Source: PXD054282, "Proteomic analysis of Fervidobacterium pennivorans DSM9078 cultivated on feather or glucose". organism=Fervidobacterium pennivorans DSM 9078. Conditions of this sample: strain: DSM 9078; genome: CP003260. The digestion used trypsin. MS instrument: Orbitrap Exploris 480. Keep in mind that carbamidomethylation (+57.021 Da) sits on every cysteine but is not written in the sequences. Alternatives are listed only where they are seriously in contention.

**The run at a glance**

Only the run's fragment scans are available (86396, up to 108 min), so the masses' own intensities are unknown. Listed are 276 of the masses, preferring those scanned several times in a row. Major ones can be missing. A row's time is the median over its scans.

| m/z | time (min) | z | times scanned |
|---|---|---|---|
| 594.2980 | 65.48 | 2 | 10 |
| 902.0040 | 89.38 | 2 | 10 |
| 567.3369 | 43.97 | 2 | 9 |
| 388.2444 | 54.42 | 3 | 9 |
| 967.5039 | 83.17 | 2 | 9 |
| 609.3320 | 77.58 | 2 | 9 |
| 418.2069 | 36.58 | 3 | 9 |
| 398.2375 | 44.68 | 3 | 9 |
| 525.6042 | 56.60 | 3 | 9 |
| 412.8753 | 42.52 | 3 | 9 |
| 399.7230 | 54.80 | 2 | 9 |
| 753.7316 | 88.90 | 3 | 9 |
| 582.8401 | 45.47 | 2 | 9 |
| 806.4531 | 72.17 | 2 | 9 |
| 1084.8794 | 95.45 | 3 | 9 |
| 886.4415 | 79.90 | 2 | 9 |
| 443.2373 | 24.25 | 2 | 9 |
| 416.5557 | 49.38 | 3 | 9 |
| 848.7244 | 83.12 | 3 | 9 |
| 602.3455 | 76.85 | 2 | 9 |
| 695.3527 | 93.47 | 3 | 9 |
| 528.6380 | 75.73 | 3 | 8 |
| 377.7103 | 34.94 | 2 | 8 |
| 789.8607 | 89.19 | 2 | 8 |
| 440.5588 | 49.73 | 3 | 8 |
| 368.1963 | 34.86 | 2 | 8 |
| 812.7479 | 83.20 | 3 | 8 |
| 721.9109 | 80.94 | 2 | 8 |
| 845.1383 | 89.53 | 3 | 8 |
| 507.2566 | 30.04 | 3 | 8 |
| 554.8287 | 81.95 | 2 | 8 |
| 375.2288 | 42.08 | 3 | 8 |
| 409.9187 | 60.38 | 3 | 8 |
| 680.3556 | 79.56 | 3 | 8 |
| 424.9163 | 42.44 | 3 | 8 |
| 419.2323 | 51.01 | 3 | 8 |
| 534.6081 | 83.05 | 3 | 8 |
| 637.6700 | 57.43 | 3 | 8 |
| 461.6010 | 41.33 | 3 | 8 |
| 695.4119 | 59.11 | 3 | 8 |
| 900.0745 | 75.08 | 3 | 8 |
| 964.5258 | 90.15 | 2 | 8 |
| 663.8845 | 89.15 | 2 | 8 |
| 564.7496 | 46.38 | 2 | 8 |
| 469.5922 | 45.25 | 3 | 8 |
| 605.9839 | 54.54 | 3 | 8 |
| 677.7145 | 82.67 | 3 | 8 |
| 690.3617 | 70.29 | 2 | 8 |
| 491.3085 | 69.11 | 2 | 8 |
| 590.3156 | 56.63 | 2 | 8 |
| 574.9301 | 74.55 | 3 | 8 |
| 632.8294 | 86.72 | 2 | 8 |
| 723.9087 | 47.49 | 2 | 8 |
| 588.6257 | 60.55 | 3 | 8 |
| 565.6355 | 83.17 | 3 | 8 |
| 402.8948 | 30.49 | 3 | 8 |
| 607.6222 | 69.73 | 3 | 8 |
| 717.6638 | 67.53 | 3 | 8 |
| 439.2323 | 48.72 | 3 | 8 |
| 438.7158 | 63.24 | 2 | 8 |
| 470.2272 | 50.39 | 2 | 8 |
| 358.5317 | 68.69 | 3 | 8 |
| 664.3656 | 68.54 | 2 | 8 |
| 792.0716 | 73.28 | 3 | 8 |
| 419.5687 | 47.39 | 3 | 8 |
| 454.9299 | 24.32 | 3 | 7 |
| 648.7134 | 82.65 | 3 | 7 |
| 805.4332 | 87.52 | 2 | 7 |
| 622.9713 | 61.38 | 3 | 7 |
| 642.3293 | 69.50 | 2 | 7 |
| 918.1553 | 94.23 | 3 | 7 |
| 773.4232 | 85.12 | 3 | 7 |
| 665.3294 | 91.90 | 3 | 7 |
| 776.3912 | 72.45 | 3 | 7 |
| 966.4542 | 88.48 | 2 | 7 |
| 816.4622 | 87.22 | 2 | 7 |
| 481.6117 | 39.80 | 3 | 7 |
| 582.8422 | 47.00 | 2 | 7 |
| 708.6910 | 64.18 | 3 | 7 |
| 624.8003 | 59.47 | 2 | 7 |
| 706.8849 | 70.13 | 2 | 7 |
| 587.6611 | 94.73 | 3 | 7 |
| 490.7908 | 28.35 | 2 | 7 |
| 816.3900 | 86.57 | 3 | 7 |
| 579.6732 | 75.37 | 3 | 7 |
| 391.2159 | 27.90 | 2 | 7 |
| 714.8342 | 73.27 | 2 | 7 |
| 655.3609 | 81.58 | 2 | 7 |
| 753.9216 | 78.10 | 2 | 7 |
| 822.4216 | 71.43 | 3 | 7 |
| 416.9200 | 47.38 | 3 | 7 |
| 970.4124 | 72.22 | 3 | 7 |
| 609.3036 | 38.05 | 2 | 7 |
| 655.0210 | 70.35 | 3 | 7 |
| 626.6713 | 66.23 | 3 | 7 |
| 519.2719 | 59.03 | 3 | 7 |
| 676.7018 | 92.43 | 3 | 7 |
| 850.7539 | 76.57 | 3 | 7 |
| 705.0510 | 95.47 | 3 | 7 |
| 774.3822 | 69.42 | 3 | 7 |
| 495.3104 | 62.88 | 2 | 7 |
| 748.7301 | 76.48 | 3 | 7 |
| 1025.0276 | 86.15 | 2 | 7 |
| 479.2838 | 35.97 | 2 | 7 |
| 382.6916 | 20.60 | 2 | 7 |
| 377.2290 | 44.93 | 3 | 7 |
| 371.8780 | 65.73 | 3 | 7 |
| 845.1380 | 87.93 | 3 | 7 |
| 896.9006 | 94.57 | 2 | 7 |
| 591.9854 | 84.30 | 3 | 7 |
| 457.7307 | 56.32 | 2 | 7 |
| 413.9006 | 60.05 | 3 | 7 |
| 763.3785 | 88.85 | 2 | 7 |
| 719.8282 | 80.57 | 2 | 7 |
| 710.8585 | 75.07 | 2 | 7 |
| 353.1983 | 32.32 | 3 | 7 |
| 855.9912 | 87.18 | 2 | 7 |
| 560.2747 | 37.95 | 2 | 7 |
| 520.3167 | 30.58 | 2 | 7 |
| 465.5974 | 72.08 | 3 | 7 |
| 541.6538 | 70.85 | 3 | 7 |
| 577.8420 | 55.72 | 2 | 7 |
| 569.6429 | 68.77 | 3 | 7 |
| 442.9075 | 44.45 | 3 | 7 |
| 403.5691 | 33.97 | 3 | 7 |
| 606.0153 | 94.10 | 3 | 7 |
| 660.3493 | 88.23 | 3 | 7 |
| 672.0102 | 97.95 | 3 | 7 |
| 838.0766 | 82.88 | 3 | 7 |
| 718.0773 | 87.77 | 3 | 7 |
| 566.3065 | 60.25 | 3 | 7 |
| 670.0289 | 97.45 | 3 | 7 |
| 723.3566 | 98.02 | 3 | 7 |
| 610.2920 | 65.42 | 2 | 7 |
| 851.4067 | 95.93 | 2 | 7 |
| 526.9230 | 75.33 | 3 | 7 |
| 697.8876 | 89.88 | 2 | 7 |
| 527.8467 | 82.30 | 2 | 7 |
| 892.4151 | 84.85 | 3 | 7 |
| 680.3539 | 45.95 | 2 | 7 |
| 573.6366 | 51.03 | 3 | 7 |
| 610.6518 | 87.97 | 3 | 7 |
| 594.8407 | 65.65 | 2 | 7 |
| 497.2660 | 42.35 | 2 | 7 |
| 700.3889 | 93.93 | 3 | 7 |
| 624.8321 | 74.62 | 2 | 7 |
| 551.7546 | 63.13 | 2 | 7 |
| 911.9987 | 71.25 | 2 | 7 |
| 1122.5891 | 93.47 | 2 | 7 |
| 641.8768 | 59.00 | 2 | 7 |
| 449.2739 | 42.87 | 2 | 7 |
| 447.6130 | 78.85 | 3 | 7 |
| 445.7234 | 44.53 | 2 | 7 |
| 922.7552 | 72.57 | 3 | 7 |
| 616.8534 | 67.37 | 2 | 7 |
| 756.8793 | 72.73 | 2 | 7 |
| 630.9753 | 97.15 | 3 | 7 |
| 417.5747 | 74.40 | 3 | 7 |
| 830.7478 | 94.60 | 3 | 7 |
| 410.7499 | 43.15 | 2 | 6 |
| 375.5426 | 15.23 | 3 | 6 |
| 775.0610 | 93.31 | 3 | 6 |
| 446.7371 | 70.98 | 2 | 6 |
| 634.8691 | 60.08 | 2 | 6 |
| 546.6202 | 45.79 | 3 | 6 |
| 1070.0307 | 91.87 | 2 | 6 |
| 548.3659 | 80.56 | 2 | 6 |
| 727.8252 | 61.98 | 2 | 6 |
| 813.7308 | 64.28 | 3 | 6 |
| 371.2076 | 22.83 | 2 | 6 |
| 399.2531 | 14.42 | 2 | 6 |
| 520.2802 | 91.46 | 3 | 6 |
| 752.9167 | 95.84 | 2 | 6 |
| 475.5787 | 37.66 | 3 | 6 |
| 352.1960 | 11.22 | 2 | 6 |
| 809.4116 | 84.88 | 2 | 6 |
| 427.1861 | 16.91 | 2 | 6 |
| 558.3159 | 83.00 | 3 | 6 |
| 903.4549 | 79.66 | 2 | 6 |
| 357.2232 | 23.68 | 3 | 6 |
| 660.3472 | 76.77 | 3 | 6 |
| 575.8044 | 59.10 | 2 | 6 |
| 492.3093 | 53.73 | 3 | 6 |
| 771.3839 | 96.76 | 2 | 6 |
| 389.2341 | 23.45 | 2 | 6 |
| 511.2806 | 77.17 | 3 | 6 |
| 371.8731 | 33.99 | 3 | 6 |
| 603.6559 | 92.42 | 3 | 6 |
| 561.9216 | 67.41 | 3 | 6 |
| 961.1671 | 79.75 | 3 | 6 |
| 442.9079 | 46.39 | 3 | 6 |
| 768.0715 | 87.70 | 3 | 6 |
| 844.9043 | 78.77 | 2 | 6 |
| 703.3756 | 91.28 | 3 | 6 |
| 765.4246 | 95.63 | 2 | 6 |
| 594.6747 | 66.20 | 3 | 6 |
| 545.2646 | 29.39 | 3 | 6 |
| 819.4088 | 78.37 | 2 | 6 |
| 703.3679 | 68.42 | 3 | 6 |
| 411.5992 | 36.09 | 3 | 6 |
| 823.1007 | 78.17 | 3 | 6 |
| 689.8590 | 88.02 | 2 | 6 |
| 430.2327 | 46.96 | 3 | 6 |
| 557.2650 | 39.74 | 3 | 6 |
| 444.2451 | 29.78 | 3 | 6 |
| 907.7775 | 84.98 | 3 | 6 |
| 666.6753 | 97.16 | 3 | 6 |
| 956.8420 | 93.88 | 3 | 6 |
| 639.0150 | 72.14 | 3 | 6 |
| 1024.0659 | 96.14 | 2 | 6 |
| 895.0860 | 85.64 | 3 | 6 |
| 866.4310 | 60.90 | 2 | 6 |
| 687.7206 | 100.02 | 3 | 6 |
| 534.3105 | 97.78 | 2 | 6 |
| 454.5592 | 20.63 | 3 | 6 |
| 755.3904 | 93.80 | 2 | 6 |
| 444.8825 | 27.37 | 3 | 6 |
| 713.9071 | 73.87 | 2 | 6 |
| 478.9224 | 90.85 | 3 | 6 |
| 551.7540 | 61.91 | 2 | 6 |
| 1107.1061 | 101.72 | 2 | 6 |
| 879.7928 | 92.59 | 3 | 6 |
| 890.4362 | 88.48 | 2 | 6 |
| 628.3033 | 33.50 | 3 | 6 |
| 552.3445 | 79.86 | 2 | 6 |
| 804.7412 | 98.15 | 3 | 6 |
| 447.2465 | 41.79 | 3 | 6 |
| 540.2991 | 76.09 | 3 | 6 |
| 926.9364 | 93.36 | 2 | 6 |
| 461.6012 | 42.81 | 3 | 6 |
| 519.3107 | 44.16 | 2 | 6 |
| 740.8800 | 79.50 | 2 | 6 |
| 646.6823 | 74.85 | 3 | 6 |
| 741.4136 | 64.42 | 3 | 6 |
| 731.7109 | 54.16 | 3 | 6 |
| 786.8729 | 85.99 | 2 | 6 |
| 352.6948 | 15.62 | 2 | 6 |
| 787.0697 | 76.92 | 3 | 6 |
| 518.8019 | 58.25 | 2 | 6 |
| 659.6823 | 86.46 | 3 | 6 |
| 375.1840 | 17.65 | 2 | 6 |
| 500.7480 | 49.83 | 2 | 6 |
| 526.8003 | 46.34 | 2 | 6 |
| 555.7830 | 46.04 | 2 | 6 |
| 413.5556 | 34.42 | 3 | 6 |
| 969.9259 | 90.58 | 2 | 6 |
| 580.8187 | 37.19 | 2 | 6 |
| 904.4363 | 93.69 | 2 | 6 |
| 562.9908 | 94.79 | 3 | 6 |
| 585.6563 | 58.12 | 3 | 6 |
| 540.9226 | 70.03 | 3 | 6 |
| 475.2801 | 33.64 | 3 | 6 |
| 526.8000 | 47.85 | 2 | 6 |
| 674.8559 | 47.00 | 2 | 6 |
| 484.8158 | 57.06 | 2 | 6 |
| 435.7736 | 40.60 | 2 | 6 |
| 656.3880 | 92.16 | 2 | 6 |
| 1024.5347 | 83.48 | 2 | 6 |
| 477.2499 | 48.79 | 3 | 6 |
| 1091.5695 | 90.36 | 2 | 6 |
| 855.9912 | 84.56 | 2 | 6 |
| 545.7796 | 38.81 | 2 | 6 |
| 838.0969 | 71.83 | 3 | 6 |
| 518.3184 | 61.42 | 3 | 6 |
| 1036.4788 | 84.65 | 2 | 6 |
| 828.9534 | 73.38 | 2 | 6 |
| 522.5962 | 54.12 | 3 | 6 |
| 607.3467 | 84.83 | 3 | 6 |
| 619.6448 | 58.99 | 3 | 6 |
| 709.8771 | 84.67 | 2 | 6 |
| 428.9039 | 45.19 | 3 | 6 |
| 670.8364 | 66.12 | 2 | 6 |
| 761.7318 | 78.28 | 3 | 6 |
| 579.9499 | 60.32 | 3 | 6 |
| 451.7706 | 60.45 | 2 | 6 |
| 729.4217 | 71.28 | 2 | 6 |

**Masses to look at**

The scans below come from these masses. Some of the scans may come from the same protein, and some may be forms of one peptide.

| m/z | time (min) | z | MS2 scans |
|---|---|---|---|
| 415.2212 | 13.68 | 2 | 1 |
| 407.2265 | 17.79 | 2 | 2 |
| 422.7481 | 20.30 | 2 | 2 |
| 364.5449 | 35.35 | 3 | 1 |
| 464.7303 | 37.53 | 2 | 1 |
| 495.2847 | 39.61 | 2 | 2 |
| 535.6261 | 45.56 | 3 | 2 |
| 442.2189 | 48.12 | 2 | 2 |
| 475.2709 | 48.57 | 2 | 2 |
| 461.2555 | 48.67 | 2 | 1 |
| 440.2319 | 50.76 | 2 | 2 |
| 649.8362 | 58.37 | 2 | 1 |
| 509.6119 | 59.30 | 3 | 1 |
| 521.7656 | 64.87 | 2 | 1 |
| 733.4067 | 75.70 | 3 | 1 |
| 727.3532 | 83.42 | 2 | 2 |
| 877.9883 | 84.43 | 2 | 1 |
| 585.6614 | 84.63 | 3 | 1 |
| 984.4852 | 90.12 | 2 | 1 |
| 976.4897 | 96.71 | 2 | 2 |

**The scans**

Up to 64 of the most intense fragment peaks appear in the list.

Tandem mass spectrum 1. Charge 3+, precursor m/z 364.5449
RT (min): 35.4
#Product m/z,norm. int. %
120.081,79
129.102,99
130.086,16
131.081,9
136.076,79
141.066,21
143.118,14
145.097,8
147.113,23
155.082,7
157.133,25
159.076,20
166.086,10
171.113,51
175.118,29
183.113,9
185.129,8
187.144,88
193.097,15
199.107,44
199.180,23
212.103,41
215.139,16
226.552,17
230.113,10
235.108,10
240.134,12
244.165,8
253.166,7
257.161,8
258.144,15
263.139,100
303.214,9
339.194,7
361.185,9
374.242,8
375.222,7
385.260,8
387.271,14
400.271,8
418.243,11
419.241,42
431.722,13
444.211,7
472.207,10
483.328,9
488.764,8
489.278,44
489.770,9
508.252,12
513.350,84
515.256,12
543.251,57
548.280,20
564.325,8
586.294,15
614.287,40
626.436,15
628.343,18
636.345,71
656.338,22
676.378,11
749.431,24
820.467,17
Assignments: y1 at 147.113 | y2 at 303.214 | y4 at 489.278 | y5 at 636.345 | y6 at 749.431 | y6++ at 375.222 | y7 at 820.467 | y9++ at 489.770 | b2 at 171.113 | y1-H2O at 129.102 | y1-NH3 at 130.086 | a2 at 143.118 | a3 at 244.165 | int GTA-H2O at 212.103 | int GTA at 230.113 | immonium F at 120.081
What it could be:
* IGTALFGERK | almost certain, 99%

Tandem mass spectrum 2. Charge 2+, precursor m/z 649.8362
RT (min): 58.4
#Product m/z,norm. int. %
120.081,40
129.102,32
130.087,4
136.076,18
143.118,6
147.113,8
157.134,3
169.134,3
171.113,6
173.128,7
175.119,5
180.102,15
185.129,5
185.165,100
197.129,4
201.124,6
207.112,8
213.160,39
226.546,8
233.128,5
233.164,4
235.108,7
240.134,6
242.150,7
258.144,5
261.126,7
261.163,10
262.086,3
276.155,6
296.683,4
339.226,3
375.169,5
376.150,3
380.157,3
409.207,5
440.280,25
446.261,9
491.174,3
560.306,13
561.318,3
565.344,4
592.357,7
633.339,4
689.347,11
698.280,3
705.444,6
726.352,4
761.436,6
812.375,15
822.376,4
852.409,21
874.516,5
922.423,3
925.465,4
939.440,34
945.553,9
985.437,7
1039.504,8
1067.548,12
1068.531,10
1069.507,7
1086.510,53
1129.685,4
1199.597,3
Assignments: y1 at 147.113 | y2 at 276.155 | y4 at 446.261 | y5 at 560.306 | y6 at 689.347 | y7 at 852.409 | y8 at 939.440 | y9 at 1086.510 | y10 at 1199.597 | b2 at 213.160 | y1-H2O at 129.102 | y1-NH3 at 130.087 | y2-H2O at 258.144 | y8-NH3 at 922.423 | a2 at 185.165 | int GI-CO at 143.118 | int GI at 171.113 | int FS-CO at 207.112 | int FS at 235.108 | immonium F at 120.081 | immonium Y at 136.076
What it could be:
* VIFSYENGIEK | almost certain, 99%

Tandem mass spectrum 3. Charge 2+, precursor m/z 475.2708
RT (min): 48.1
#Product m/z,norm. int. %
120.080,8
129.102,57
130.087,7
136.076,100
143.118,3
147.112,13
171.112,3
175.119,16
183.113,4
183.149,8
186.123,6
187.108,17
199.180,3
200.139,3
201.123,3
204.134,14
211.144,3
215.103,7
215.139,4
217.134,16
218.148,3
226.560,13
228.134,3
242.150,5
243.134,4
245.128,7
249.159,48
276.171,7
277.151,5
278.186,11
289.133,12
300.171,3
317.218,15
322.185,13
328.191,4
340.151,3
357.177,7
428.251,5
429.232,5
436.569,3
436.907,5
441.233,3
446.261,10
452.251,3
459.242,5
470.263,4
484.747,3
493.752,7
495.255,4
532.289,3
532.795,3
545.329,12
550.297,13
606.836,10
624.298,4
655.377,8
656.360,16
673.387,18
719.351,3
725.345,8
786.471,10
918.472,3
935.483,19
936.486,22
Assignments: y1 at 147.112 | y2 at 204.134 | y3 at 317.218 | y4 at 446.261 | y5 at 545.329 | y6 at 673.387 | y7 at 786.471 | b2 at 277.151 | y1-H2O at 129.102 | y1-NH3 at 130.087 | y2-H2O at 186.123 | y2-NH3 at 187.108 | y4-H2O at 428.251 | y4-NH3 at 429.232 | y6-H2O at 655.377 | y6-NH3 at 656.360 | y6-H2O++ at 328.191 | a2 at 249.159 | int LG-CO at 143.118 | int LG at 171.112 | int QV-CO at 200.139 | int EL-CO at 215.139 | int QV at 228.134 | int LQ at 242.150 | int EL at 243.134 | int QVE at 357.177 | int LQVE at 470.263 | immonium Y at 136.076
What it could be:
* YLQVELGK | almost certain, 99%
Looks chimeric with: LPFKPITENYAK (3+), giving b2 at 211.144 | y2 at 218.148 | y4 at 495.255 | y5 at 624.298 | y6 at 725.345 | y8 at 935.483

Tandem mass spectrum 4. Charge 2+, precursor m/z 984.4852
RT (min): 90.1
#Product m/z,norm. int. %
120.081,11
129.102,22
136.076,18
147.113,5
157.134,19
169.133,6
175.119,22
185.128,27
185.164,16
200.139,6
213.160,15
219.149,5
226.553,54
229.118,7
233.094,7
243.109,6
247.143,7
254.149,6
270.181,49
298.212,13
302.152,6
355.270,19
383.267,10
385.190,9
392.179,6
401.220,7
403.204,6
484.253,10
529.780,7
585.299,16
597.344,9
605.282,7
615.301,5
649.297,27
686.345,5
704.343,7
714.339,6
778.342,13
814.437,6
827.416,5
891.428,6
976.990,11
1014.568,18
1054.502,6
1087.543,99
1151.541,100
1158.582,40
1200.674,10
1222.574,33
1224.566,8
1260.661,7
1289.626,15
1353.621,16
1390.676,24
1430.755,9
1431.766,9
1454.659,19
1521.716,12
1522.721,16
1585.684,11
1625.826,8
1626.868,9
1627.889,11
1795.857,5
Assignments: y1 at 175.119 | y5 at 649.297 | y6 at 778.342 | y7 at 891.428 | y8 at 1054.502 | y9 at 1151.541 | y10 at 1222.574 | y11 at 1353.621 | y12 at 1454.659 | b2 at 213.160 | b3 at 270.181 | b4 at 383.267 | y5-CH4SO at 585.299 | y6-CH4SO at 714.339 | y9-CH4SO at 1087.543 | y10-CH4SO at 1158.582 | y11-CH4SO at 1289.626 | y12-CH4SO at 1390.676 | y13-CH4SO at 1521.716 | b6-H2O at 597.344 | a2 at 185.164 | a4 at 355.270 | int GLM at 302.152 | int VGLM at 401.220 | int GLMT at 403.204 | immonium Y at 136.076 | y13-CH4SO isotope at 1522.721
What it could be:
* IVGLMTMAPYIEPEM[+15.9949]TR | almost certain, 99%

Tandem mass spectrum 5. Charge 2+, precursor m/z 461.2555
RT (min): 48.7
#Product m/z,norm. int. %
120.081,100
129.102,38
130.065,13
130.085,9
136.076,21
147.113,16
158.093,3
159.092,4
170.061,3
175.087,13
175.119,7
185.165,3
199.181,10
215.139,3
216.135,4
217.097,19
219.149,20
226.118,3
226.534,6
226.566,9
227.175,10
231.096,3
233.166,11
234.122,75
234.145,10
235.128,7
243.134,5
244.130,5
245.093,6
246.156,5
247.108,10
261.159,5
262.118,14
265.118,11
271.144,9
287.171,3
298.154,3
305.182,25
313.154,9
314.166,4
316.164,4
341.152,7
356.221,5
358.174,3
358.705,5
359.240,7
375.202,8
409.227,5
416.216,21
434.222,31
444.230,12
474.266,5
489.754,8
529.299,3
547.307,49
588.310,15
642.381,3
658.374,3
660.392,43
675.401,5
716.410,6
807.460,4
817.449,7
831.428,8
Assignments: y1 at 147.113 | y2 at 234.145 | y3 at 305.182 | y4 at 434.222 | y5 at 547.307 | y6 at 660.392 | y7 at 807.460 | b2 at 262.118 | b3 at 375.202 | y1-H2O at 129.102 | y1-NH3 at 130.085 | y2-H2O at 216.135 | y3-H2O at 287.171 | y4-H2O at 416.216 | y5-H2O at 529.299 | y6-H2O at 642.381 | b2-NH3 at 245.093 | b3-NH3 at 358.174 | a2 at 234.122 | int LI-CO at 199.181 | int IE-CO at 215.139 | int LI at 227.175 | int FL-CO at 233.166 | int IE at 243.134 | int FL at 261.159 | int LIE at 356.221 | immonium F at 120.081
What it could be:
* NFLIEASK | almost certain, 99%
Looks chimeric with: EYLFDKNDIAR (3+), giving y1 at 175.119 | y2 at 246.156 | y3 at 359.240 | y4 at 474.266 | y5 at 588.310 | y7 at 831.428

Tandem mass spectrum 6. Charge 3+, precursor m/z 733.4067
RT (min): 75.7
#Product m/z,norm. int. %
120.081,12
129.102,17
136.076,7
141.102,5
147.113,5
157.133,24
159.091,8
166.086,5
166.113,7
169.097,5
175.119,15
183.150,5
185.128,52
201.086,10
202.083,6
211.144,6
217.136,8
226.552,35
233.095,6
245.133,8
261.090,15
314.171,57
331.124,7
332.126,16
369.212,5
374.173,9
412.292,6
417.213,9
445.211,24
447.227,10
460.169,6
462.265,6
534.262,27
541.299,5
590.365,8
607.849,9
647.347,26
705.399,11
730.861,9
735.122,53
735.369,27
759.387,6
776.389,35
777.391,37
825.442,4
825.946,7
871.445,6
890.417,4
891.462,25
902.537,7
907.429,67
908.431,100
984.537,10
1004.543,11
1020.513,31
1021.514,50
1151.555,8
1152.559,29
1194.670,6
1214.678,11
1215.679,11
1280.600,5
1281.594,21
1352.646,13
Assignments: y1 at 175.119 | y4 at 462.265 | y5 at 590.365 | y6 at 705.399 | y7 at 891.462 | y8 at 1004.543 | y10 at 1214.678 | y10++ at 607.849 | b2 at 202.083 | b3 at 331.124 | b4 at 460.169 | b8 at 871.445 | b9 at 984.537 | b10++ at 541.299 | b11 at 1194.670 | immonium W at 159.091 | y10 isotope at 1215.679
What it could be:
* SNEEIKVALPLIWDKSTVR | highly likely, 90%
Looks chimeric with: IAEMIMELSNSAR (2+), giving b2 at 185.128 | b3 at 314.171 | b4 at 445.211 | y5 at 534.262 | y6 at 647.347 | y7 at 776.389 | y8 at 907.429 | y9 at 1020.513 | y10 at 1151.555 | y11 at 1280.600

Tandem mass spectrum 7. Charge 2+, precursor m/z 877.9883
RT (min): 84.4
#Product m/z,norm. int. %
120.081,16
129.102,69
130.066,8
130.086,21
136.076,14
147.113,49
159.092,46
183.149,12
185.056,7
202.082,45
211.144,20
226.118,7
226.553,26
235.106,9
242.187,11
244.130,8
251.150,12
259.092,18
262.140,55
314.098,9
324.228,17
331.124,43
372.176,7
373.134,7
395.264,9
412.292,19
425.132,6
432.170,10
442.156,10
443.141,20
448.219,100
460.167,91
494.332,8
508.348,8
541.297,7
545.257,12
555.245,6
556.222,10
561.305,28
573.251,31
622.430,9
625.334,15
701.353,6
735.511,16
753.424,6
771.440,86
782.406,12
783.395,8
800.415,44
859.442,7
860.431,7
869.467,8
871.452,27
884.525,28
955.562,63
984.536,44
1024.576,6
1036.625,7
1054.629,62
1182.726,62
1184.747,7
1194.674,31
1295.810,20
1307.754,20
Compared with scan 6, the neutral mass is about 443.24 Da lighter. Recurring here: that scan's b2, b3, b4, b8, b9, b10++ and b11. Moved by the same mass: scan 6's y7 to 448.219 (y3 here), y8 to 561.305 (y4 here), y10 to 771.440 (y6 here).
Assignments: y1 at 147.113 | y2 at 262.140 | y3 at 448.219 | y4 at 561.305 | y6 at 771.440 | y7 at 884.525 | y8 at 955.562 | y9 at 1054.629 | y10 at 1182.726 | y11 at 1295.810 | b2 at 202.082 | b3 at 331.124 | b4 at 460.167 | b5 at 573.251 | b6 at 701.353 | b7 at 800.415 | b8 at 871.452 | b9 at 984.536 | b10++ at 541.297 | b11 at 1194.674 | b12 at 1307.754 | y1-H2O at 129.102 | y1-NH3 at 130.086 | y2-H2O at 244.130 | y6-H2O at 753.424 | y9-H2O at 1036.625 | b2-NH3 at 185.056 | b3-NH3 at 314.098 | b4-H2O at 442.156 | b4-NH3 at 443.141 | b5-H2O at 555.245 | b5-NH3 at 556.222 | b7-H2O at 782.406 | b7-NH3 at 783.395 | a4 at 432.170 | a5 at 545.257 | parent-NH3++ at 869.467 | int LP-CO at 183.149 | int LP at 211.144 | int IK at 242.187 | int EE at 259.092 | int LPL at 324.228 | int EEI at 372.176 | int NEE at 373.134 | int ALPL at 395.264 | int IKVA at 412.292 | int PLIWD at 625.334 | immonium W at 159.092
What it could be:
* SNEEIKVALPLIWDK | almost certain, 99%

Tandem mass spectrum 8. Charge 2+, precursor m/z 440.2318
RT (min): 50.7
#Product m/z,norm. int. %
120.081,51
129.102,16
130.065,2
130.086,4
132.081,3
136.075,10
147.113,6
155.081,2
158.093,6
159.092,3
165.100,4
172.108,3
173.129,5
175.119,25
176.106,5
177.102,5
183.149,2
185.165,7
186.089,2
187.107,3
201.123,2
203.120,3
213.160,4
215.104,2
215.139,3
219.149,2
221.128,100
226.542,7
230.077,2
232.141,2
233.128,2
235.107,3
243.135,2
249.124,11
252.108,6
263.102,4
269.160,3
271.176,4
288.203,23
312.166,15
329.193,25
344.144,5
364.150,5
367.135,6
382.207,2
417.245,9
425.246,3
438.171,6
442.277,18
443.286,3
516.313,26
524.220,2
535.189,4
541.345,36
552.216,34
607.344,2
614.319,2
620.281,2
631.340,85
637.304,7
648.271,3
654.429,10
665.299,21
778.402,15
Assignments: y1 at 175.119 | y2 at 288.203 | y3 at 417.245 | y4 at 516.313 | y5 at 631.340 | y6 at 778.402 | b2 at 249.124 | b3 at 364.150 | y1-NH3 at 158.093 | y2-NH3 at 271.176 | y5-NH3 at 614.319 | a2 at 221.128 | int DV-CO at 187.107 | int DV at 215.104 | int EI-CO at 215.139 | int FD-CO at 235.107 | int EI at 243.135 | int FD at 263.102 | int DVE at 344.144 | immonium F at 120.081
What it could be:
* TFDVEIR | almost certain, 99%

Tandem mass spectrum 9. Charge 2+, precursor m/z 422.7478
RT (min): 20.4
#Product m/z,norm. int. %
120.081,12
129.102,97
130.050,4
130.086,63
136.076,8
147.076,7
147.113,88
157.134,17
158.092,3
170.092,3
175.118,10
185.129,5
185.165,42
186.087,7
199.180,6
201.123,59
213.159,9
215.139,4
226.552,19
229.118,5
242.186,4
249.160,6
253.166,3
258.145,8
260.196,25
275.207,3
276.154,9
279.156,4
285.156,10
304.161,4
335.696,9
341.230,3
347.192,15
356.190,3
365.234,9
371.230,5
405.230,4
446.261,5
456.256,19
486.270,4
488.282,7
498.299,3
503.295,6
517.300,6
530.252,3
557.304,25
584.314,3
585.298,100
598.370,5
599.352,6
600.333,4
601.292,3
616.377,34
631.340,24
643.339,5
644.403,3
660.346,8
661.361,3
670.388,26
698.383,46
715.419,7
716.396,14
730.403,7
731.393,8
Assignments: y1 at 147.113 | y2 at 276.154 | y3 at 347.192 | y4 at 503.295 | y5 at 616.377 | y6++ at 365.234 | b2 at 229.118 | b4 at 498.299 | b6 at 698.383 | y1-H2O at 129.102 | y1-NH3 at 130.086 | y2-H2O at 258.145 | y4-NH3 at 486.270 | y5-H2O at 598.370 | y5-NH3 at 599.352 | a2 at 201.123 | a6 at 670.388 | int LRA at 341.230
What it could be:
* DILRAEK | highly likely, 85%
* ALRDELK | less likely, 10%
The fragments do not clearly separate these candidates.

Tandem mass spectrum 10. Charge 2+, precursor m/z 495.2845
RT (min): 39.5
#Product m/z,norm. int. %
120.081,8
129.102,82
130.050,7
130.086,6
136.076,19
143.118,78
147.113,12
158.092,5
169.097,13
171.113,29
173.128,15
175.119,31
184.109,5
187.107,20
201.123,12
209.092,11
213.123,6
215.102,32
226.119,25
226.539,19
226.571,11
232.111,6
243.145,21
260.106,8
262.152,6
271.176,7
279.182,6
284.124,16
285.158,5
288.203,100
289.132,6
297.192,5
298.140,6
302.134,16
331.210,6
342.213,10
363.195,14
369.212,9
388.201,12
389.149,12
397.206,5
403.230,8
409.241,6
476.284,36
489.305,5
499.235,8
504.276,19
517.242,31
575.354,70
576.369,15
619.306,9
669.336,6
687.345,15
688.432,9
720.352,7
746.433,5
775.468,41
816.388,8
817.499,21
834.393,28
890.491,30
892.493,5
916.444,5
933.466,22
Assignments: y1 at 175.119 | y2 at 262.152 | y3 at 363.195 | y4 at 476.284 | y5 at 575.354 | y6 at 688.432 | y7 at 775.468 | y8 at 890.491 | b2 at 215.102 | b3 at 302.134 | y1-NH3 at 158.092 | b3-H2O at 284.124 | b4-H2O at 397.206 | a2 at 187.107
What it could be:
* VDSIVITSR | almost certain, 99%

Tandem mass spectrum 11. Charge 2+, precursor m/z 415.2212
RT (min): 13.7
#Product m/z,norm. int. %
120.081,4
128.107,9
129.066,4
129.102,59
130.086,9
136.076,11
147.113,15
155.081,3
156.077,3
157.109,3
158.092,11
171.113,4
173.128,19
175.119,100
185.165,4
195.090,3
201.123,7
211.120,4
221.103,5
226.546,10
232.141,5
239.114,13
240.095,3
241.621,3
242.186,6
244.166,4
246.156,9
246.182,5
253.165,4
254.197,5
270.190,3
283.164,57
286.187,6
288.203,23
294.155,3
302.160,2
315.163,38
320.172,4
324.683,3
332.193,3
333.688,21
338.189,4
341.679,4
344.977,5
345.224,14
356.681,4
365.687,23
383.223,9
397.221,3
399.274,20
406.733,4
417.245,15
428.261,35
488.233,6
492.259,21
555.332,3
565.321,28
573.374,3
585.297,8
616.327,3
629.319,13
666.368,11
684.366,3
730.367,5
Assignments: y1 at 175.119 | y2 at 232.141 | y3 at 345.224 | y4 at 492.259 | y5 at 629.319 | y5++ at 315.163 | y6 at 730.367 | y6++ at 365.687 | b2 at 201.123 | y1-H2O at 157.109 | y1-NH3 at 158.092 | y4-CH4SO at 428.261 | y5-CH4SO at 565.321 | y5-CH4SO++ at 283.164 | y6-CH4SO at 666.368 | y6-CH4SO++ at 333.688 | y6-H2O++ at 356.681 | b3-H2O at 320.172 | a2 at 173.128 | parent-CH4SO++ at 383.223
What it could be:
* VTHM[+15.9949]LGR | almost certain, 99%

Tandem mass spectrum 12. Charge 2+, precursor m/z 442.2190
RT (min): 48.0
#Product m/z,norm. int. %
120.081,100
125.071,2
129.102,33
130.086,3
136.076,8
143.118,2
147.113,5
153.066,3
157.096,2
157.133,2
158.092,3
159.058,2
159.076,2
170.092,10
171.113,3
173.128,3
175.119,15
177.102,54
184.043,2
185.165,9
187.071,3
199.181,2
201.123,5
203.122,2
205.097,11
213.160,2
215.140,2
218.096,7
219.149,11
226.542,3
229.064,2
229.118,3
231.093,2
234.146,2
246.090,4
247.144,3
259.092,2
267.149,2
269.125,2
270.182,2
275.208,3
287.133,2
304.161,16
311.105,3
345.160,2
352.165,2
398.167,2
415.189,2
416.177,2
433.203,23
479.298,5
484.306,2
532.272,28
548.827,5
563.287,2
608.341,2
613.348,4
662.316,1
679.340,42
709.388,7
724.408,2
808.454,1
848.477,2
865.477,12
Assignments: y1 at 175.119 | y2 at 304.161 | y3 at 433.203 | y4 at 532.272 | y5 at 679.340 | b2 at 205.097 | b3 at 352.165 | y1-NH3 at 158.092 | y2-NH3 at 287.133 | y3-H2O at 415.189 | y3-NH3 at 416.177 | y5-NH3 at 662.316 | a2 at 177.102 | int VE-CO at 201.123 | int FV-CO at 219.149 | int VE at 229.118 | int FV at 247.144 | int EE at 259.092 | immonium F at 120.081
What it could be:
* GFFVEER | almost certain, 98%

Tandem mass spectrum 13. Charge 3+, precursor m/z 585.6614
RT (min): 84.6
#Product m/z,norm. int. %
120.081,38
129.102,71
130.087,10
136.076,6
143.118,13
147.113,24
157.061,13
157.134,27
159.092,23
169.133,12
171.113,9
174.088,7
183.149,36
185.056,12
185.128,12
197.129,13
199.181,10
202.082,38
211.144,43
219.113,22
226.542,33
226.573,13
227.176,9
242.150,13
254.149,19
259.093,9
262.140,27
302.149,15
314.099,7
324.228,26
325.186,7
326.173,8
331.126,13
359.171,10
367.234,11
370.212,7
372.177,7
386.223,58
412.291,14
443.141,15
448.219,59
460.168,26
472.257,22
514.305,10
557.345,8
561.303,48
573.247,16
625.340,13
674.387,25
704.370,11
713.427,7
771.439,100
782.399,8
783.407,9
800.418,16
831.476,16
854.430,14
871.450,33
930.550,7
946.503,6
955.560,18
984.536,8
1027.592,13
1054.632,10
The same neutral mass as scan 7, in a different charge state and at about the same time. Recurring here: that scan's b9, y1, y2, y3, y4, y6, y8 and y9.
Assignments: y1 at 147.113 | y2 at 262.140 | y3 at 448.219 | y4 at 561.303 | y5 at 674.387 | y6 at 771.439 | y6++ at 386.223 | y8 at 955.560 | y9 at 1054.632 | b2 at 202.082 | b3 at 331.126 | b4 at 460.168 | b5 at 573.247 | b7 at 800.418 | b8 at 871.450 | b9 at 984.536 | y1-H2O at 129.102 | y1-NH3 at 130.087 | b2-NH3 at 185.056 | b3-NH3 at 314.099 | b4-NH3 at 443.141 | b7-H2O at 782.399 | b8-NH3 at 854.430 | a2 at 174.088 | int VA-CO at 143.118 | int AL-CO at 157.134 | int VA at 171.113 | int LP-CO at 183.149 | int AL at 185.128 | int LI-CO at 199.181 | int LP at 211.144 | int LI at 227.176 | int EE at 259.093 | int LPL at 324.228 | int EEI at 372.177 | int IKVA at 412.291 | immonium W at 159.092
What it could be:
* SNEEIKVALPLIWDK | almost certain, 99%

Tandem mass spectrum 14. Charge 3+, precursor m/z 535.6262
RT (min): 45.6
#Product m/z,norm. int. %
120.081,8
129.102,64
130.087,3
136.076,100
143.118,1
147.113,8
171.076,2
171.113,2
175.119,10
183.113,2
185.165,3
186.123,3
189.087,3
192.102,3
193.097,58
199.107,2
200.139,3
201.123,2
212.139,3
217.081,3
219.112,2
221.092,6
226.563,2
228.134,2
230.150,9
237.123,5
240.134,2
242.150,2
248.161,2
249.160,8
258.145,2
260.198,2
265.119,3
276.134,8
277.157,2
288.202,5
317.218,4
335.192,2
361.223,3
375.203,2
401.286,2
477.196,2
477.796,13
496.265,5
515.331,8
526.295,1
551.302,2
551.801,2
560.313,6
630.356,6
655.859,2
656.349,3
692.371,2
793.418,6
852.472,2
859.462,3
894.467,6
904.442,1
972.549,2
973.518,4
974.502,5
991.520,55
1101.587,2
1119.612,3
Compared with scan 3, the neutral mass is about 655.33 Da heavier. The peaks in common include scan 3's b2 and y1. Moved by the same mass: scan 3's y2 to 859.462 (y8 here), y3 to 972.549 (y9 here), y4 to 1101.587 (y10 here).
Assignments: y1 at 147.113 | y8 at 859.462 | y9 at 972.549 | y10 at 1101.587 | y10++ at 551.302 | b2 at 277.157 | y1-H2O at 129.102 | y1-NH3 at 130.087 | y2-NH3 at 258.145 | y12-H2O++ at 655.859 | y12-NH3++ at 656.349 | a2 at 249.160 | immonium Y at 136.076 | y10++ isotope at 551.801
What it could be:
* YLQVELGKDGNLQK | highly likely, 90%

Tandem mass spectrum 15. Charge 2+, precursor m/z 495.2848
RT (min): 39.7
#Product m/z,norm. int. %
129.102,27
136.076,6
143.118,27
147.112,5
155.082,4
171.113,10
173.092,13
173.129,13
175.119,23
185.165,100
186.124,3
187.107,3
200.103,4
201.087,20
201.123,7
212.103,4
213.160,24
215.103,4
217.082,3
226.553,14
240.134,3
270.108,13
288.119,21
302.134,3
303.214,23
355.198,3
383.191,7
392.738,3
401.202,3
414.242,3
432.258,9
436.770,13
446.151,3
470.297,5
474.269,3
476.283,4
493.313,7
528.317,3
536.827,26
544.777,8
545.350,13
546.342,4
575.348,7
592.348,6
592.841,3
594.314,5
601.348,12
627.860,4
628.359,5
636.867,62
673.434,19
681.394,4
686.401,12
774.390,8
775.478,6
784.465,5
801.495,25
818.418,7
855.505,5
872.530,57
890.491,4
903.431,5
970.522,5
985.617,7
Same precursor as scan 10 and at about the same time. Shared peaks include that scan's b2, b3, y1, y4, y5, y7 and y8.
Assignments: y1 at 175.119 | y4 at 476.283 | y5 at 575.348 | y7 at 775.478 | y8 at 890.491 | b2 at 215.103 | b3 at 302.134 | a2 at 187.107
What it could be:
* VDSIVITSR | highly likely, 90%

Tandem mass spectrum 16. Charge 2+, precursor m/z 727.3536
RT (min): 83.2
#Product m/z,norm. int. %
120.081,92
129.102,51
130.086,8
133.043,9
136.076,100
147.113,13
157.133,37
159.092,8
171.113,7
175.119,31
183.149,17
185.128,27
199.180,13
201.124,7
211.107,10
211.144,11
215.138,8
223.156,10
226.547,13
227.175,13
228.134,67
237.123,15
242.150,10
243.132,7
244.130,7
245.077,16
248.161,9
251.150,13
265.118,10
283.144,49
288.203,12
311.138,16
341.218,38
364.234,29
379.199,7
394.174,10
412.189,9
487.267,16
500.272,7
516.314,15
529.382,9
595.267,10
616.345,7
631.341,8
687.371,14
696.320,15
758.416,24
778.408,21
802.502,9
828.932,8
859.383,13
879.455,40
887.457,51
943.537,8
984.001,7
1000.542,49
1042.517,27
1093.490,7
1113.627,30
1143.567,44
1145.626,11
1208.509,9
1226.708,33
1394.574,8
Relative to scan 8, this peptide measures about 574.24 Da heavier. Recurring here: that scan's y1, y2, y4, y5 and y6.
Assignments: y1 at 175.119 | y2 at 288.203 | y4 at 516.314 | y5 at 631.341 | y6 at 778.408 | y7 at 879.455 | y8 at 1042.517 | y9 at 1143.567 | b2 at 311.138 | b3 at 412.189 | b3-H2O at 394.174 | a2 at 283.144 | immonium F at 120.081 | immonium Y at 136.076
What it could be:
* FYTYTFDVEIR | almost certain, 99%
Looks chimeric with: LADELDKWDSFYTSEMTK (3+), giving y1 at 147.113 | b2 at 185.128 | y2 at 248.161 | y3 at 379.199 | y6 at 696.320 | y7 at 859.383 | y9 at 1093.490 | y10 at 1208.509

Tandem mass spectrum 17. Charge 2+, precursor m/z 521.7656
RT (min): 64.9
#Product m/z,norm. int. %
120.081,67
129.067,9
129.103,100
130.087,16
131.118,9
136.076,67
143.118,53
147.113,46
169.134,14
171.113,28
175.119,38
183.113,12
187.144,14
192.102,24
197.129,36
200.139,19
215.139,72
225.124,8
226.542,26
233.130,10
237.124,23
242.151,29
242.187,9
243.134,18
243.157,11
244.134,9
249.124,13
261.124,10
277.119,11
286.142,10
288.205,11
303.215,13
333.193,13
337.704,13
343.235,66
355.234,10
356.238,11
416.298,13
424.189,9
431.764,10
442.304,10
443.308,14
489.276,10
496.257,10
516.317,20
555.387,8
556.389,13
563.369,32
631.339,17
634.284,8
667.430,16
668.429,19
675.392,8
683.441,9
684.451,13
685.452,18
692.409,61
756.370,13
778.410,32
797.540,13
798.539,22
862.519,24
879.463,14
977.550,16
Compared with scan 8, this peptide measures about 163.07 Da heavier. Shared peaks include scan 8's y1, y2, y4, y5 and y6.
Assignments: y1 at 175.119 | y2 at 288.205 | y4 at 516.317 | y5 at 631.339 | y6 at 778.410 | y7 at 879.463 | a2 at 237.124 | immonium F at 120.081 | immonium Y at 136.076
What it could be:
* YTFDVEIR | highly likely, 90%

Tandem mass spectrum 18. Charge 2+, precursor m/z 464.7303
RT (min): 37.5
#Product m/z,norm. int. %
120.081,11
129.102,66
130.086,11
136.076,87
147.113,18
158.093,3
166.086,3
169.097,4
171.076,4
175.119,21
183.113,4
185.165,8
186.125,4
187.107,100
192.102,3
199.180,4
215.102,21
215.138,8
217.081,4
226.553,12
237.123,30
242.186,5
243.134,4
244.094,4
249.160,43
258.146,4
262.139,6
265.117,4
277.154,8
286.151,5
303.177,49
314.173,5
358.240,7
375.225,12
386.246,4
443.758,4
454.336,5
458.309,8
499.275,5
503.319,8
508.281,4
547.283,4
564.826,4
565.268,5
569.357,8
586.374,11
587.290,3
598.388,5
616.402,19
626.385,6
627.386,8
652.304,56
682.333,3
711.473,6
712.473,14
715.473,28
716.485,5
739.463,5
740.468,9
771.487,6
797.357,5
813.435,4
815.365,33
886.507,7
Assignments: y1 at 175.119 | y2 at 303.177 | y4 at 565.268 | y5 at 652.304 | y6 at 815.365 | b2 at 277.154 | y1-NH3 at 158.093 | y2-NH3 at 286.151 | y6-H2O at 797.357 | a2 at 249.160 | immonium F at 120.081 | immonium Y at 136.076
What it could be:
* IYSFDQR | almost certain, 99%
Looks chimeric with: DVVLKLDK (2+), giving y1 at 147.113 | b2 at 215.102 | y2 at 262.139 | b3 at 314.173 | y3 at 375.225 | y4 at 503.319 | y5 at 616.402 | y6 at 715.473

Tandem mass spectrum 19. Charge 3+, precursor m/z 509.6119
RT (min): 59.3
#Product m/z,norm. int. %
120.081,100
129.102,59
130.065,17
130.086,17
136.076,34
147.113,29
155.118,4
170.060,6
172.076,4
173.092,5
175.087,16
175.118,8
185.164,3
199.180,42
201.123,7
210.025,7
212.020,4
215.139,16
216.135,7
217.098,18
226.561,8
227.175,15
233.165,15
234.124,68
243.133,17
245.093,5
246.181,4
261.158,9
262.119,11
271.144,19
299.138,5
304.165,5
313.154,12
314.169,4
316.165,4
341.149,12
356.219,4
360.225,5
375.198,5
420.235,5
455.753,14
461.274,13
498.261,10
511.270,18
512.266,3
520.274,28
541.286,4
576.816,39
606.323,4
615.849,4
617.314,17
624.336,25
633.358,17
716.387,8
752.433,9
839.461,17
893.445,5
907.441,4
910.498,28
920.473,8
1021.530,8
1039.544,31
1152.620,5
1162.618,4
Relative to scan 5, the neutral mass is about 605.32 Da heavier. Recurring here: that scan's b2, b3 and y1. Moved by the same mass: scan 5's y2 to 839.461 (y7 here), y3 to 910.498 (y8 here), y4 to 1039.544 (y9 here), y5 to 1152.620 (y10 here).
Assignments: y1 at 147.113 | y2 at 246.181 | y3 at 360.225 | y4 at 461.274 | y5 at 624.336 | y6 at 752.433 | y7 at 839.461 | y7++ at 420.235 | y8 at 910.498 | y8++ at 455.753 | y9 at 1039.544 | y9++ at 520.274 | y10 at 1152.620 | y10++ at 576.816 | y11++ at 633.358 | b2 at 262.119 | b3 at 375.198 | y1-H2O at 129.102 | y1-NH3 at 130.086 | y5-H2O at 606.323 | y9-H2O at 1021.530 | y9-H2O++ at 511.270 | b2-NH3 at 245.093 | a2 at 234.124 | int LI-CO at 199.180 | int IE-CO at 215.139 | int SK at 216.135 | int LI at 227.175 | int FL-CO at 233.165 | int IE at 243.133 | int FL at 261.158 | int IEA at 314.169 | int LIE at 356.219 | immonium F at 120.081 | immonium Y at 136.076
What it could be:
* NFLIEASKYTNVK | almost certain, 99%

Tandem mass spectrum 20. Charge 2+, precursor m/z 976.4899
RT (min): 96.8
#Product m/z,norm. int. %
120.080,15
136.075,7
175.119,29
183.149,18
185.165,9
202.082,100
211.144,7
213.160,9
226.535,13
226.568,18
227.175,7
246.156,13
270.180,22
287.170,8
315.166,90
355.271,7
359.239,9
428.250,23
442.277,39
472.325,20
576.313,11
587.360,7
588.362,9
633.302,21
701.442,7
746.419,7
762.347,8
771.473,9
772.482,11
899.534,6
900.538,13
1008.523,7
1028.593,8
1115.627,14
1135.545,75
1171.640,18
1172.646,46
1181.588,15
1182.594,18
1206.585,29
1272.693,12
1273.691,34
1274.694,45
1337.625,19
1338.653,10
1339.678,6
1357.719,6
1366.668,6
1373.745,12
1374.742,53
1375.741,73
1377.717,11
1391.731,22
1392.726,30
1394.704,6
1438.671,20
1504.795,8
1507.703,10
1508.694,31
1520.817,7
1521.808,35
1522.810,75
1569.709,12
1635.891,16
Against scan 4, this peptide measures about 15.99 Da lighter. Shared peaks include scan 4's b2, b3 and y1. Moved by the same mass: that scan's y5 to 633.302, y6 to 762.347, y9 to 1135.545, y10 to 1206.585, y11 to 1337.625.
Assignments: y1 at 175.119 | y5 at 633.302 | y6 at 762.347 | y9 at 1135.545 | y10 at 1206.585 | y11 at 1337.625 | y12 at 1438.671 | y13 at 1569.709 | b2 at 213.160 | b3 at 270.180 | a2 at 185.165 | immonium Y at 136.075
What it could be:
* IVGLMTMAPYIEPEMTR | almost certain, 99%

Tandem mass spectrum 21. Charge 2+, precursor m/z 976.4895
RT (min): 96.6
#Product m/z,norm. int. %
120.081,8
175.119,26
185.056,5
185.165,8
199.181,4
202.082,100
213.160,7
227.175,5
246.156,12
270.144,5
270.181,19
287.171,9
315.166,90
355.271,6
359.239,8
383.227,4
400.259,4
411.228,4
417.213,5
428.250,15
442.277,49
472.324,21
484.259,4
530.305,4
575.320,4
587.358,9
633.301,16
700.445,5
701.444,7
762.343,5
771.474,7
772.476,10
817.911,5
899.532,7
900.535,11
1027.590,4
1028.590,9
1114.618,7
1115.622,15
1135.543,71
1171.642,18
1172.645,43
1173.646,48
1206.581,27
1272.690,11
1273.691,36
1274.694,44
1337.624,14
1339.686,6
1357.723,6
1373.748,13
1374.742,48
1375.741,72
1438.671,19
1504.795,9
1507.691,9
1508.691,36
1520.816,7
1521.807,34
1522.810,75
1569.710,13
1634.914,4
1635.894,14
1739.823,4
Same precursor as scan 20 and at about the same time. Recurring here: scan 20's y1, y5, y6, y9, y10, y11, y12 and y13.
Assignments: y1 at 175.119 | y5 at 633.301 | y6 at 762.343 | y9 at 1135.543 | y10 at 1206.581 | y11 at 1337.624 | y12 at 1438.671 | y13 at 1569.710 | y15 at 1739.823 | b2 at 213.160 | b3 at 270.181 | a2 at 185.165
What it could be:
* IVGLMTMAPYIEPEMTR | almost certain, 99%

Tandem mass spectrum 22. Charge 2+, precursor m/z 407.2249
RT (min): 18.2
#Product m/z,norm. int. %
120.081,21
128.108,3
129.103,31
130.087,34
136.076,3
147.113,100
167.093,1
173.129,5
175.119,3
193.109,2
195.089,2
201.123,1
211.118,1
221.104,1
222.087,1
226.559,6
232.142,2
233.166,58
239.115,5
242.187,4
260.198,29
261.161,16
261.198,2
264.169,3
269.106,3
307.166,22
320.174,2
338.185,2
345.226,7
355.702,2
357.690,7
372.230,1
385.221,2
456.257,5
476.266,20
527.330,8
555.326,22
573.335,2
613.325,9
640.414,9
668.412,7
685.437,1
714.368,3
Compared with scan 11, this peptide measures about 15.99 Da lighter. Recurring here: that scan's b2, y1, y2 and y3. Moved by the same mass, divided by the ion's charge: scan 11's y4 to 476.266, y5 to 613.325, y5++ to 307.166, y6 to 714.368, y6++ to 357.690.
Assignments: y1 at 175.119 | y2 at 232.142 | y3 at 345.226 | y4 at 476.266 | y5 at 613.325 | y5++ at 307.166 | y6 at 714.368 | y6++ at 357.690 | b2 at 201.123 | b3 at 338.185 | b6++ at 320.174 | a2 at 173.129
What it could be:
* VTHMLGR | almost certain, 99%

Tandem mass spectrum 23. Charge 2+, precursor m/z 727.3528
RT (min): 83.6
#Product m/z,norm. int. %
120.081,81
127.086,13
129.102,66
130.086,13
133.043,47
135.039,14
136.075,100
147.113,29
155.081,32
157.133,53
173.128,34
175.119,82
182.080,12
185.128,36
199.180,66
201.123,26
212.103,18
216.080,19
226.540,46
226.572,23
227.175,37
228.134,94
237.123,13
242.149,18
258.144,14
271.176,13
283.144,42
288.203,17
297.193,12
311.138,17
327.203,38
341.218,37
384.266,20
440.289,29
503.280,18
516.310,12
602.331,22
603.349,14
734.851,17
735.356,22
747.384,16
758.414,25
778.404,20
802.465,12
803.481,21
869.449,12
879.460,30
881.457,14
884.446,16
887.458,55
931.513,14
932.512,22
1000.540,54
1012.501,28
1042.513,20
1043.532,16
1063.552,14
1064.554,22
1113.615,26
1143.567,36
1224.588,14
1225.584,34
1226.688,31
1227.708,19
Same precursor as scan 16 and at about the same time. Recurring here: scan 16's b2, y1, y2, y4, y6, y7, y8 and y9.
Assignments: y1 at 175.119 | y2 at 288.203 | y4 at 516.310 | y6 at 778.404 | y7 at 879.460 | y8 at 1042.513 | y9 at 1143.567 | b2 at 311.138 | y2-NH3 at 271.176 | a2 at 283.144 | immonium F at 120.081 | immonium Y at 136.075
What it could be:
* FYTYTFDVEIR | almost certain, 99%
Looks chimeric with: VQLLIEAAVENVR (2+), giving b2 at 228.134 | b3 at 341.218 | y7 at 758.414 | y8 at 887.458 | y9 at 1000.540

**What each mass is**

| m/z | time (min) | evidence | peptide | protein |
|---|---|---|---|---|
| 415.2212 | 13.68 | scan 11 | VTHM[+15.9949]LGR | yidC |
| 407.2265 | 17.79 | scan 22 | VTHMLGR | yidC |
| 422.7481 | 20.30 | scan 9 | DILRAEK | - |
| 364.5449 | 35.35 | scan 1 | IGTALFGERK | Pyridoxal phosphate homeostasis protein (H9UAJ1) |
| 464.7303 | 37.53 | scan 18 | IYSFDQR | yidC |
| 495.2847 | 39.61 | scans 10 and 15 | VDSIVITSR | yidC |
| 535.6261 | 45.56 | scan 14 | YLQVELGKDGNLQK | yidC |
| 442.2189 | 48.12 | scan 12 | GFFVEER | yidC |
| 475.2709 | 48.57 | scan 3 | YLQVELGK | yidC |
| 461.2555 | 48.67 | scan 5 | NFLIEASK | Pyridoxal phosphate homeostasis protein (H9UAJ1) |
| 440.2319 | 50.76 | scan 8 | TFDVEIR | yidC |
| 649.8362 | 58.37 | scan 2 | VIFSYENGIEK | yidC |
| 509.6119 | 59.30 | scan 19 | NFLIEASKYTNVK | Pyridoxal phosphate homeostasis protein (H9UAJ1) |
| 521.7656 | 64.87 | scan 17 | YTFDVEIR | yidC |
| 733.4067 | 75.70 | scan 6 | SNEEIKVALPLIWDKSTVR | yidC |
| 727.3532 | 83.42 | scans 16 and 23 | FYTYTFDVEIR | yidC |
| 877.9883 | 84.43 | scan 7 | SNEEIKVALPLIWDK | yidC |
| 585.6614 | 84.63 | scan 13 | SNEEIKVALPLIWDK | yidC |
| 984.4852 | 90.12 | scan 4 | IVGLMTMAPYIEPEM[+15.9949]TR | Pyridoxal phosphate homeostasis protein (H9UAJ1) |
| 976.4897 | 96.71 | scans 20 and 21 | IVGLMTMAPYIEPEMTR | Pyridoxal phosphate homeostasis protein (H9UAJ1) |

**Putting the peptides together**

- Scans 1, 4, 5, 19, 20 and 21: 4 peptides of Pyridoxal phosphate homeostasis protein (Ferpe_0394, H9UAJ1). These scans cover residues 147-176 and 220-229 of its 232 residues.
- Scans 2, 3, 6, 7, 8, 10, 11, 12, 13, 14, 15, 16, 17, 18, 22 and 23: 12 peptides of Membrane protein insertase YidC (yidC, H9UCU1). These scans cover residues 23-59 and 108-155 of its 448 residues.